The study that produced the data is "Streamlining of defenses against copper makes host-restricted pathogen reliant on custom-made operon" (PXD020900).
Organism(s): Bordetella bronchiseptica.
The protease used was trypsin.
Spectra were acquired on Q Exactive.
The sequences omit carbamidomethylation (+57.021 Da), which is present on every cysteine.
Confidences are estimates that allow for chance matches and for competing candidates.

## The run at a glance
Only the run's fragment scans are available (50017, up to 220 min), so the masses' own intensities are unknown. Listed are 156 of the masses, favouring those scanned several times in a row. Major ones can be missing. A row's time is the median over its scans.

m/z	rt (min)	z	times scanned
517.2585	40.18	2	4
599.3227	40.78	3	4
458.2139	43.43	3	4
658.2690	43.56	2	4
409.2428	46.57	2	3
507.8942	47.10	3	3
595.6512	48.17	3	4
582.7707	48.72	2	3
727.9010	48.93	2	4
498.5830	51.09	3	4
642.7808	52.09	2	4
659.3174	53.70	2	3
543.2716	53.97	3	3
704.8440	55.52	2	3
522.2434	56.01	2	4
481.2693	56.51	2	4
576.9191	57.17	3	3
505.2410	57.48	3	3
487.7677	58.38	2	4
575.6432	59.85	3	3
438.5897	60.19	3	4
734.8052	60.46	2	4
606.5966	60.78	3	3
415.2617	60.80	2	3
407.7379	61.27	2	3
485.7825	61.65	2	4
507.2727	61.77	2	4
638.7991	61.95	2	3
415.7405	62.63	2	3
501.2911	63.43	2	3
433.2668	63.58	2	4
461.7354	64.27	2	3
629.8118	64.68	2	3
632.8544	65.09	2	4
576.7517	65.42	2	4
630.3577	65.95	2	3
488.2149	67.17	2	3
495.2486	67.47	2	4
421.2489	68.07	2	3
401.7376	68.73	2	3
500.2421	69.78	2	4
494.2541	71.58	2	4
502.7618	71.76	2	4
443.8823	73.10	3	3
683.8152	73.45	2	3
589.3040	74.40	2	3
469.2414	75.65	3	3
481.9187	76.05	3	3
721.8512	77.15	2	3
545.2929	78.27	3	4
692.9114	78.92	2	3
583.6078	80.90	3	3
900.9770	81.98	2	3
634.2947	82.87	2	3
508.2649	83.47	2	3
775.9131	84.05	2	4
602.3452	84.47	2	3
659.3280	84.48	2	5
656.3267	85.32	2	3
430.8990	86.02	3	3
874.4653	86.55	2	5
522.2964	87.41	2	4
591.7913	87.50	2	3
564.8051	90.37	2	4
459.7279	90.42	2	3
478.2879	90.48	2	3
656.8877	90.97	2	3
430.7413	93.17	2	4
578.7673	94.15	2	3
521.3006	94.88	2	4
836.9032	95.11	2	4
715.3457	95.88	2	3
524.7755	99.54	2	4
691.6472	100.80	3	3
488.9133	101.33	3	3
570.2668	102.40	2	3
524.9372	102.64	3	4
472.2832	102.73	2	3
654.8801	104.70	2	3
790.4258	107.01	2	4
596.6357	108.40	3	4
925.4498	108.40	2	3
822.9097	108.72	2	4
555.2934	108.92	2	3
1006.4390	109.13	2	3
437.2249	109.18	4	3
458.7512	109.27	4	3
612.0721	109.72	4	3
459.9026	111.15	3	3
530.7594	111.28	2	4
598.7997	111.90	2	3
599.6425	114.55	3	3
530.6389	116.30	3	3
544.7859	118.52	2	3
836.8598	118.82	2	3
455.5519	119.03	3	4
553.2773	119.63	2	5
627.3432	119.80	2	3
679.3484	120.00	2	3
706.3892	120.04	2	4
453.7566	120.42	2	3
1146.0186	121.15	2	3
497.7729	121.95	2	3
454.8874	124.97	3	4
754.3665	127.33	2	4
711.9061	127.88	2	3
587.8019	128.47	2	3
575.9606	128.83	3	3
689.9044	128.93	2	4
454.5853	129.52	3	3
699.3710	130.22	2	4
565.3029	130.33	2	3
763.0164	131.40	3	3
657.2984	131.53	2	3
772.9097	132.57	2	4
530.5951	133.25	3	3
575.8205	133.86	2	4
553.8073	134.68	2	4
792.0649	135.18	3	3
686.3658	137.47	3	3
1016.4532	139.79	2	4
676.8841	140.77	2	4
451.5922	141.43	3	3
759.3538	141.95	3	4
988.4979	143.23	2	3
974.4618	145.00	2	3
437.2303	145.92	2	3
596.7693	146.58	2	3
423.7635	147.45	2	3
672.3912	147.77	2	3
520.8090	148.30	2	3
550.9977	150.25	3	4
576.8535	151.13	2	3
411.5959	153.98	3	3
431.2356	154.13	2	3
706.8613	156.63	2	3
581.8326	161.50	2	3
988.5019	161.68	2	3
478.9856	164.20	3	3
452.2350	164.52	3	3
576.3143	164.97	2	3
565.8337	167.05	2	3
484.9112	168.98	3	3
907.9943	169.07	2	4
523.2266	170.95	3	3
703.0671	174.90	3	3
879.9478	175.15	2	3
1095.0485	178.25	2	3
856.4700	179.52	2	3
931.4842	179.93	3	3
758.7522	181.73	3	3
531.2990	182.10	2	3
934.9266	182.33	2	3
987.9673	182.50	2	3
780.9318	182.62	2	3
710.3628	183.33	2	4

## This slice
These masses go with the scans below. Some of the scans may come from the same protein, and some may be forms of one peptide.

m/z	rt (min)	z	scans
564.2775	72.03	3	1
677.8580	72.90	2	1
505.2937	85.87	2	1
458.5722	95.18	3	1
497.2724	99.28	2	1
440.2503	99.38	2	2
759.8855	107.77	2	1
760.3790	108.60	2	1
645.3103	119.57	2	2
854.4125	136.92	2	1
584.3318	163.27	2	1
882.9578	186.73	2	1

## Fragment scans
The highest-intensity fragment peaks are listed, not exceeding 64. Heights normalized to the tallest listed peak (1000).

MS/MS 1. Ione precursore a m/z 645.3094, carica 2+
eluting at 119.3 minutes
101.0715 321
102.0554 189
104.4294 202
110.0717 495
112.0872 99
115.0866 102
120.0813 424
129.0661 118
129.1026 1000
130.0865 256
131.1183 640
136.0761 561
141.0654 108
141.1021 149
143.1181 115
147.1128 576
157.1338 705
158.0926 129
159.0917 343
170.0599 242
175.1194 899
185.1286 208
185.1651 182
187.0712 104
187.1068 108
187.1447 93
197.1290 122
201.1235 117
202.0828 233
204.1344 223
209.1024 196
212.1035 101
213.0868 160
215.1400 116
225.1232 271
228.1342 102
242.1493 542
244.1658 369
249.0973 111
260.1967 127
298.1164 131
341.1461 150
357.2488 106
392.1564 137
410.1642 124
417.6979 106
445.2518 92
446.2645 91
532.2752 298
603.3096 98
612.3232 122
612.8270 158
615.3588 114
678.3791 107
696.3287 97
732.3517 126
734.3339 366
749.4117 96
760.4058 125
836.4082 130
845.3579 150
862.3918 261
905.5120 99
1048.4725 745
First choice: LQWQSDELDR
Match confidence: 99%
Lower-ranked matches: none in contention
Protein: DNA repair protein RecN (recN, A0ABR4RLJ5)
Peak annotations: 101.0715 immonium Q, 102.0554 immonium E, 112.0872 immonium R-17, 158.0926 y1-17, 159.0917 immonium W, 175.1194 y1, 225.1232 b2-17, 242.1493 b2, 532.2752 y4, 734.3339 y6, 845.3579 y7-17, 862.3918 y7, 1048.4725 y8

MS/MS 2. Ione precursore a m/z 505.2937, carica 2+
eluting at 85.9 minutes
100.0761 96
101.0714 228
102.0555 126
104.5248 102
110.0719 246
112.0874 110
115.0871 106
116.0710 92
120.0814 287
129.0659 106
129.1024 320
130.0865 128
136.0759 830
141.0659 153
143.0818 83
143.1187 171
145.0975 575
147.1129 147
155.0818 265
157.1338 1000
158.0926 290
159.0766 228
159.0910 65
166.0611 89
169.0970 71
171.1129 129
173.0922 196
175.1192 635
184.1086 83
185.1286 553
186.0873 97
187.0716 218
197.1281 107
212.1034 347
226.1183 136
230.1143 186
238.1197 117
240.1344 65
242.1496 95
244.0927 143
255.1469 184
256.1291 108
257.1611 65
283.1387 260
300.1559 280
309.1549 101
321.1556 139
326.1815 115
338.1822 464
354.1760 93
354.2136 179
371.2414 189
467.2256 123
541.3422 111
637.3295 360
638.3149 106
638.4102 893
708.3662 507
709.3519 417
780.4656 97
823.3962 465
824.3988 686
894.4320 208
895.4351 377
First choice: AGTAAPGIPVR
Match confidence: 99%
Lower-ranked matches: none in contention
Protein: Sulfate/thiosulfate import ATP-binding protein CysA (cysA, Q7WGW1)
Peak annotations: 101.0714 a2, 112.0874 immonium R-17, 129.0659 b2, 158.0926 y1-17, 175.1192 y1, 212.1034 b3-18, 226.1183 int APG, 230.1143 b3, 240.1344 int AAP, 257.1611 y2-17, 283.1387 b4-18, 354.1760 b5-18, 354.2136 y3-17, 371.2414 y3, 541.3422 y5, 780.4656 y8
Apparently also in the isolation window: LADAGIEYR, 2+, precursor 504.26. Ions: 185.1286 b2, 300.1559 b3, 338.1822 y2, 467.2256 y3, 637.3295 y5, 708.3662 y6, 823.3962 y7, 894.4320 y8

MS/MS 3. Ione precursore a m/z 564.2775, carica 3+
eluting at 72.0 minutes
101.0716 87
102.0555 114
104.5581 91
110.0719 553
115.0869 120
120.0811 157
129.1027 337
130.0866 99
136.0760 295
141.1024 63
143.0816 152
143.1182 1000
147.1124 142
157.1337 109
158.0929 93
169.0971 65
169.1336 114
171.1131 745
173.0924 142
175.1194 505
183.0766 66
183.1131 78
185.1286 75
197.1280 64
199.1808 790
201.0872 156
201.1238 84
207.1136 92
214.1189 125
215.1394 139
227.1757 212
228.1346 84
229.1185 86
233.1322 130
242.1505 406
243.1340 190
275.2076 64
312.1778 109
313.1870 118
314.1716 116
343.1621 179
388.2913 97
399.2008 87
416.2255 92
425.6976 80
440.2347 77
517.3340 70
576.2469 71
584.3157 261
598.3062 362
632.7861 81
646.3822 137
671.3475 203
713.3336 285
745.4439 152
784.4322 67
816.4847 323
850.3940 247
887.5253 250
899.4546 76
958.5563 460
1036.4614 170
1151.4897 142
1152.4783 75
First choice: ILEALDGEHDSAQHR
Match confidence: 99%
Lower-ranked matches: none in contention
Protein: DNA repair protein RecN (recN, A0ABR4RLJ5)
Peak annotations: 101.0716 immonium Q, 102.0555 immonium E, 110.0719 immonium H, 158.0929 y1-17, 175.1194 y1, 199.1808 a2, 227.1757 b2, 312.1778 y2, 314.1716 int LEA, 425.6976 y7^2+, 440.2347 y3, 576.2469 y10^2+, 598.3062 y5, 632.7861 y11^2+, 713.3336 y6, 850.3940 y7, 1036.4614 y9, 1151.4897 y10
Apparently also in the isolation window: AVAAAVEELKK, 2+, precursor 564.84. Ions: 147.1124 y1, 171.1131 b2, 242.1505 b3, 275.2076 y2, 313.1870 b4, 388.2913 y3, 517.3340 y4, 646.3822 y5, 745.4439 y6, 816.4847 y7, 887.5253 y8, 958.5563 y9

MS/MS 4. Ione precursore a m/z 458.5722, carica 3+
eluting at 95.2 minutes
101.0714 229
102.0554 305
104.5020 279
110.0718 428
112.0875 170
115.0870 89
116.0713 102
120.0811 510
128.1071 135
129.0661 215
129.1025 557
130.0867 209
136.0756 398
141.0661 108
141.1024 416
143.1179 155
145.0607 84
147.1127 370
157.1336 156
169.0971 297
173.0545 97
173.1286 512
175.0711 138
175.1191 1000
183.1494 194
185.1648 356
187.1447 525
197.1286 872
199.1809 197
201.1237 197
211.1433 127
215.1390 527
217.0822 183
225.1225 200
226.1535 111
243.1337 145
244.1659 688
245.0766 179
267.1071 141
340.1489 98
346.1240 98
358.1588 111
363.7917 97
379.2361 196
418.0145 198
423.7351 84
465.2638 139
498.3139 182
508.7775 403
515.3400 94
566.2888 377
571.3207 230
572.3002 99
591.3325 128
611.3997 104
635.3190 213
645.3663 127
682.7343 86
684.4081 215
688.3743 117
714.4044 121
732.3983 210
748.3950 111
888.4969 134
First choice: ELDSGDELALRR
Match confidence: 99%
Lower-ranked matches: none in contention
Protein: DNA repair protein RecN (recN, A0ABR4RLJ5)
Peak annotations: 102.0554 a1, 112.0875 immonium R-17, 175.1191 y1, 215.1390 a2, 225.1225 b2-18, 243.1337 b2, 340.1489 b3-18, 358.1588 b3, 379.2361 y6^2+, 465.2638 y8^2+, 498.3139 y4-17, 508.7775 y9^2+, 515.3400 y4, 566.2888 y10^2+, 611.3997 y5-17

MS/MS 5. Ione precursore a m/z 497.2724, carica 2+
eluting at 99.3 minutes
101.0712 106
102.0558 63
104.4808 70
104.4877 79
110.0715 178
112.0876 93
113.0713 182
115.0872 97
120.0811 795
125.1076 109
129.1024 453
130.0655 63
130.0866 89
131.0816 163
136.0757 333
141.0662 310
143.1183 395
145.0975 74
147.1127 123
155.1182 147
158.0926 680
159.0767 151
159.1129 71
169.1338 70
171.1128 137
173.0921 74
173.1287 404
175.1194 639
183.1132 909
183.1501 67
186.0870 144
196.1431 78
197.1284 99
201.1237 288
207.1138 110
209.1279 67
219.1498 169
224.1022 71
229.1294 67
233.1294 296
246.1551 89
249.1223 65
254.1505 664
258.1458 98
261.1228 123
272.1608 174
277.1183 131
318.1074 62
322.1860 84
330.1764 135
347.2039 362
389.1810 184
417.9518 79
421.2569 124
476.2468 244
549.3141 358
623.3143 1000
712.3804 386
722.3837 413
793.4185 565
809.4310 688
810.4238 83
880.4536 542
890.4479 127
First choice: LSAVFETAR
Match confidence: 99%
Lower-ranked matches: none in contention
Protein: DNA repair protein RecN (recN, A0ABR4RLJ5)
Peak annotations: 102.0558 immonium E, 112.0876 immonium R-17, 120.0811 immonium F, 131.0816 int SA-28, 141.0662 int SA-18, 143.1183 int AV-28, 145.0975 int TA-28, 158.0926 y1-17, 159.0767 int SA, 171.1128 int AV, 173.0921 int TA, 173.1287 a2, 175.1194 y1, 183.1132 b2-18, 201.1237 b2, 229.1294 y2-17, 246.1551 y2, 249.1223 int FE-28, 254.1505 b3-18, 258.1458 int SAV, 272.1608 b3, 277.1183 int FE, 330.1764 y3-17, 347.2039 y3, 476.2468 y4, 623.3143 y5, 722.3837 y6, 793.4185 y7, 880.4536 y8

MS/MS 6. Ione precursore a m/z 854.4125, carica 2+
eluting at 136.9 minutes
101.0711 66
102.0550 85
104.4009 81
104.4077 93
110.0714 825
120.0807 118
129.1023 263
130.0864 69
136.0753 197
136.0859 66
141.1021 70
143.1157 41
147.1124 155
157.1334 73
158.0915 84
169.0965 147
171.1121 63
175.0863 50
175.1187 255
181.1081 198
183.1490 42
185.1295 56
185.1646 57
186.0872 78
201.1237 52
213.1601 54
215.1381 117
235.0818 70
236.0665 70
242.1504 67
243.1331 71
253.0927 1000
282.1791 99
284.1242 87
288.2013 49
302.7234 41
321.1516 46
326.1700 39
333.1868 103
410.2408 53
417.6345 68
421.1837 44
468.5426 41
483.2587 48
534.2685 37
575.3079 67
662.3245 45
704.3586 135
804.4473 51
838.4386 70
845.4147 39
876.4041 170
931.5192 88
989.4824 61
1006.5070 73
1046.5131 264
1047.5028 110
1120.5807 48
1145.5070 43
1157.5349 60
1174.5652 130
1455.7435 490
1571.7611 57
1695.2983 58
First choice: HDPALQGIGDELESAR
Match confidence: 90%
Lower-ranked matches: none in contention
Protein: DNA repair protein RecN (recN, A0ABR4RLJ5)
Peak annotations: 101.0711 immonium Q, 102.0550 immonium E, 110.0714 immonium H, 141.1021 int PA-28, 157.1334 int AL-28, 158.0915 y1-17, 169.0965 int PA, 171.1121 int GI, 175.1187 y1, 185.1295 int AL, 186.0872 int QG, 215.1381 int EL-28, 235.0818 b2-18, 242.1504 int LQ, 243.1331 int EL, 253.0927 b2, 282.1791 int PAL, 284.1242 int DPA, 333.1868 y3, 410.2408 int PALQ, 421.1837 b4, 534.2685 b5, 575.3079 y5, 662.3245 b6, 704.3586 y6, 845.4147 precursor-18^2+, 876.4041 y8, 989.4824 y9, 1046.5131 y10, 1157.5349 y11-17, 1174.5652 y11, 1455.7435 y14

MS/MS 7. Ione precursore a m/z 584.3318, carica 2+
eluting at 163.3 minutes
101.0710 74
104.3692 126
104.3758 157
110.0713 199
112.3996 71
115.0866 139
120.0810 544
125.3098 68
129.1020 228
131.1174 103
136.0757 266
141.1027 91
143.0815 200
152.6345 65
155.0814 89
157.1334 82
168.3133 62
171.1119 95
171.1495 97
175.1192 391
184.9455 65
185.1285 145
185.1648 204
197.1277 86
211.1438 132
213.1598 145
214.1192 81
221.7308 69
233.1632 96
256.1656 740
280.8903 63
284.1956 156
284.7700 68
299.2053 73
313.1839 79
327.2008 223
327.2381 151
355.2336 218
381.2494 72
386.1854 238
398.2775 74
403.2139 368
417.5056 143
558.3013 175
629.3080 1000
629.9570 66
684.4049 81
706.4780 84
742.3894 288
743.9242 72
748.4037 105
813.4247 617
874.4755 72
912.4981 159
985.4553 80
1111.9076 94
First choice: AALVALPEPMR
Match confidence: 99%
Lower-ranked matches: none in contention
Protein: Thiopurine S-methyltransferase (tpm, Q7WM36)
Peak annotations: 115.0866 a2, 143.0815 b2, 157.1334 int AL-28, 171.1119 int VA, 175.1192 y1, 185.1285 int AL, 185.1648 int LV-28, 211.1438 int LP, 213.1598 int LV, 256.1656 b3, 284.1956 int ALV, 327.2381 a4, 355.2336 b4, 381.2494 int VALP, 386.1854 y3-17, 403.2139 y3, 629.3080 y5, 742.3894 y6, 813.4247 y7, 912.4981 y8

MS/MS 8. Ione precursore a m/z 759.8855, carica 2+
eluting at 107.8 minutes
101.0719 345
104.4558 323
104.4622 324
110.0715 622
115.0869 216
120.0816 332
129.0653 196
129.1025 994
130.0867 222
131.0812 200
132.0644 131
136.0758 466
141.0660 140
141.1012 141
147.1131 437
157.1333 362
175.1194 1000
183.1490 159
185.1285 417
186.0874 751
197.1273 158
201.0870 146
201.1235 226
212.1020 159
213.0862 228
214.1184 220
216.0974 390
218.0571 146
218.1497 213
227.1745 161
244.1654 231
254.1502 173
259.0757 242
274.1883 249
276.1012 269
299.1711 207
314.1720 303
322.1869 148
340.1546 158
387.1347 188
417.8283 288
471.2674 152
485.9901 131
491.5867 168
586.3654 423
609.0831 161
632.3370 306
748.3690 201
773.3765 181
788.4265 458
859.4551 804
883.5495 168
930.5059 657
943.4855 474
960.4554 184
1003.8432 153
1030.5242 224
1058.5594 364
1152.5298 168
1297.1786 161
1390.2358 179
First choice: LAEM(ox)QAASDVQALR
Match confidence: 99%
Lower-ranked matches: none in contention
Protein: DNA repair protein RecN (recN, A0ABR4RLJ5)
Peak annotations: 101.0719 immonium Q, 157.1333 a2, 175.1194 y1, 185.1285 b2, 299.1711 int VQA, 314.1720 b3, 586.3654 y5, 788.4265 y7, 859.4551 y8, 930.5059 y9, 1058.5594 y10

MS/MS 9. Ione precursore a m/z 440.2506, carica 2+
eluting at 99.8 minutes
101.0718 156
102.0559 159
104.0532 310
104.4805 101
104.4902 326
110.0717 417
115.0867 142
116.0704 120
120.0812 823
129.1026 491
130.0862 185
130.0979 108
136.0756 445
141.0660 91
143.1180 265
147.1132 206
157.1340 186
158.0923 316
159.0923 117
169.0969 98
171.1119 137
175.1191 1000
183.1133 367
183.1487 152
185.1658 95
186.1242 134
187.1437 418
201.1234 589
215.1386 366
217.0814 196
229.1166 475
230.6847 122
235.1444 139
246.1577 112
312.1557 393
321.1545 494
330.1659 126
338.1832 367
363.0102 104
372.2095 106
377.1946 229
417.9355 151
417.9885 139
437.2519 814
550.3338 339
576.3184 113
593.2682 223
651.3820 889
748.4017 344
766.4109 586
First choice: LDTLVYR
Match confidence: 99%
Lower-ranked matches: none in contention
Protein: Thiopurine S-methyltransferase (tpm, Q7WM36)
Peak annotations: 136.0756 immonium Y, 158.0923 y1-17, 175.1191 y1, 187.1437 int TL-28, 201.1234 a2, 215.1386 int TL, 217.0814 int DT, 229.1166 b2, 312.1557 b3-18, 321.1545 y2-17, 330.1659 b3, 338.1832 y2, 437.2519 y3, 550.3338 y4, 651.3820 y5, 748.4017 y6-18, 766.4109 y6

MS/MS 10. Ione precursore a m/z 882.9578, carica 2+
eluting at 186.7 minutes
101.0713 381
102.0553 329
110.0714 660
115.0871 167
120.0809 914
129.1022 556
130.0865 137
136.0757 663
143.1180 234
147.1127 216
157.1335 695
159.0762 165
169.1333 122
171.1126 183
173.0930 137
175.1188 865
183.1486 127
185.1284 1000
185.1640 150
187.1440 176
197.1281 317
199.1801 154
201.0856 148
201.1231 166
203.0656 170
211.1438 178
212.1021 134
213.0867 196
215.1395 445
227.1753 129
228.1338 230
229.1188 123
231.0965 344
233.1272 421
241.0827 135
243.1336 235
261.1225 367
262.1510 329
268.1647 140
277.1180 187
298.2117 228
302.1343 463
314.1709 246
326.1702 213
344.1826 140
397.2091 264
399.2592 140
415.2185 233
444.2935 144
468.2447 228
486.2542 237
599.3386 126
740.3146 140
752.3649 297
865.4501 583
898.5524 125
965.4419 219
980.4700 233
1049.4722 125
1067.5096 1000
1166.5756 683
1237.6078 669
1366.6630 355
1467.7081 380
First choice: IAITEAVSDLNNYVSR
Match confidence: 99%
Lower-ranked matches: none in contention
Protein: DNA repair protein RecN (recN, A0ABR4RLJ5)
Peak annotations: 102.0553 immonium E, 136.0757 immonium Y, 143.1180 int AV-28, 157.1335 a2, 171.1126 int AV, 173.0930 int EA-28, 175.1188 y1, 185.1284 b2, 187.1440 int IT-28, 197.1281 int IT-18, 201.0856 int EA, 201.1231 int DL-28, 203.0656 int SD, 213.0867 int TE-18, 215.1395 int IT, 228.1338 int LN, 229.1188 int DL, 231.0965 int TE, 262.1510 y2, 298.2117 b3, 302.1343 int TEA, 326.1702 int ITE-18, 344.1826 int ITE, 399.2592 b4, 415.2185 int AITE, 599.3386 b6, 752.3649 y6, 865.4501 y7, 980.4700 y8, 1067.5096 y9, 1166.5756 y10, 1237.6078 y11, 1366.6630 y12, 1467.7081 y13

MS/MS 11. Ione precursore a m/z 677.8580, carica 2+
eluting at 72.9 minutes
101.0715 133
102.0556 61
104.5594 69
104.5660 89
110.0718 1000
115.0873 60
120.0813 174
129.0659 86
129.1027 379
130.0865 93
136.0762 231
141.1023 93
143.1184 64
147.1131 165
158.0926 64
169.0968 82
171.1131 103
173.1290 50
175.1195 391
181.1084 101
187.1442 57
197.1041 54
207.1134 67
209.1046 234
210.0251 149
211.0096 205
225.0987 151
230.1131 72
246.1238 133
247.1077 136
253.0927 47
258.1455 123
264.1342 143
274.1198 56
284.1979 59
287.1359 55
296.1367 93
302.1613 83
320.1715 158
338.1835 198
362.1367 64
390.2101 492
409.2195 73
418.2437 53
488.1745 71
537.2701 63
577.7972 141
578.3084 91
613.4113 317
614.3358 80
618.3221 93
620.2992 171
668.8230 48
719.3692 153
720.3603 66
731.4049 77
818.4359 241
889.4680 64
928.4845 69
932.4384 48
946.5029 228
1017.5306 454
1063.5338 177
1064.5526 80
First choice: LSHAQSLLDGASR
Match confidence: 99%
Lower-ranked matches: none in contention
Protein: DNA repair protein RecN (recN, A0ABR4RLJ5)
Peak annotations: 101.0715 immonium Q, 110.0718 immonium H, 129.0659 int GA, 158.0926 y1-17, 173.1290 a2, 175.1195 y1, 181.1084 int HA-28, 197.1041 int SH-28, 209.1046 int HA, 225.0987 int SH, 287.1359 int AQS, 296.1367 int SHA, 320.1715 b3-18, 338.1835 b3, 390.2101 y4, 409.2195 b4, 537.2701 b5, 577.7972 y11^2+, 618.3221 y6, 720.3603 b7-17, 731.4049 y7, 818.4359 y8, 928.4845 y9-18, 946.5029 y9, 1017.5306 y10
Apparently also in the isolation window: QYSSGLVTSQER, 2+, precursor 677.83. Ions: 620.2992 y5, 719.3692 y6, 889.4680 y8, 1063.5338 y10

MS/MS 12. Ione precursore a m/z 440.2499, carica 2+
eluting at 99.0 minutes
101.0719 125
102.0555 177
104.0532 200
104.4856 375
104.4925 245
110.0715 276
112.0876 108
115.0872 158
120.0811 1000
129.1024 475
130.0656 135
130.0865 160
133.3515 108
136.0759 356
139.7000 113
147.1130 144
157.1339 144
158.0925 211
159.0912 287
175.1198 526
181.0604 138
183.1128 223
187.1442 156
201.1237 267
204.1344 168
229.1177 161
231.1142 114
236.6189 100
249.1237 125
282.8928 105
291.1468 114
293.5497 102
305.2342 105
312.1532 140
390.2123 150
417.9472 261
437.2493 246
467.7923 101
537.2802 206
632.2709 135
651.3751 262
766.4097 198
The same precursor as scan 9. Recurring here: scan 9's b2, y1, y3, y5 and y6.
First choice: LDTLVYR
Match confidence: 90%
Lower-ranked matches: none in contention
Protein: Thiopurine S-methyltransferase (tpm, Q7WM36)
Peak annotations: 112.0876 immonium R-17, 136.0759 immonium Y, 158.0925 y1-17, 175.1198 y1, 201.1237 a2, 229.1177 b2, 312.1532 b3-18, 437.2493 y3, 651.3751 y5, 766.4097 y6

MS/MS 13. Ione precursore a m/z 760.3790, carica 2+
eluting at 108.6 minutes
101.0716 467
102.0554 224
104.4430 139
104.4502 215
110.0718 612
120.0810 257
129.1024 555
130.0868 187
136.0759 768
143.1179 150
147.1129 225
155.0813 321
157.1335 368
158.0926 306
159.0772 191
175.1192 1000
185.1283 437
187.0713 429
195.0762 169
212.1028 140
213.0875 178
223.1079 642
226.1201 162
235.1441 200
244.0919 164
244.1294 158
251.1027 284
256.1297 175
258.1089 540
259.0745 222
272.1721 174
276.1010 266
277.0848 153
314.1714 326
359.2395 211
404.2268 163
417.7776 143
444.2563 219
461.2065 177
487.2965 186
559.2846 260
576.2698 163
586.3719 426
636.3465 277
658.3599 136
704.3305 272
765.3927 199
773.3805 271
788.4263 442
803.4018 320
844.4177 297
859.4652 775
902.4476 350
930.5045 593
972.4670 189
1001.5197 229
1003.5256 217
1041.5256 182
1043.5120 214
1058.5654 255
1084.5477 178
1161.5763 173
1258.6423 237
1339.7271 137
First choice: LAEM(ox)QAASDVQALR picked at isotope +1
Match confidence: 99%
Lower-ranked matches: none in contention
Protein: DNA repair protein RecN (recN, A0ABR4RLJ5)
Peak annotations: 101.0716 immonium Q, 102.0554 immonium E, 157.1335 a2, 158.0926 y1-17, 175.1192 y1, 185.1283 b2, 314.1714 b3, 359.2395 y3, 461.2065 b4, 487.2965 y4, 586.3719 y5, 788.4263 y7, 859.4652 y8, 930.5045 y9, 1041.5256 y10-17, 1058.5654 y10

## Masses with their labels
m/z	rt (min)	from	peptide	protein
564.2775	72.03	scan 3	ILEALDGEHDSAQHR	recN
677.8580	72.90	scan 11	LSHAQSLLDGASR	recN
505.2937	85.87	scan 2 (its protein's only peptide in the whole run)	AGTAAPGIPVR	cysA (rests on one peptide)
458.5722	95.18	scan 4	ELDSGDELALRR	recN
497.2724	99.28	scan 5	LSAVFETAR	recN
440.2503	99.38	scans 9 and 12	LDTLVYR	tpm
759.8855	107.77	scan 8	LAEM(ox)QAASDVQALR	recN
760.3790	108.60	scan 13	LAEM(ox)QAASDVQALR picked at isotope +1	recN
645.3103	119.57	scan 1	LQWQSDELDR	recN
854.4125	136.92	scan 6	HDPALQGIGDELESAR	recN
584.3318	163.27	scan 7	AALVALPEPMR	tpm
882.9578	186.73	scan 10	IAITEAVSDLNNYVSR	recN

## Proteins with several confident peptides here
- Scans 1, 3, 4, 5, 6, 8, 10, 11 and 13: 8 peptides of DNA repair protein RecN (recN, A0ABR4RLJ5). These scans cover residues 82-93, 188-197, 215-242, 256-287, 302-310 and 330-343 of its 553 residues.
- Scans 7, 9 and 12: 2 peptides of Thiopurine S-methyltransferase (tpm, Q7WM36). These scans cover residues 124-134 and 208-214 of its 219 residues.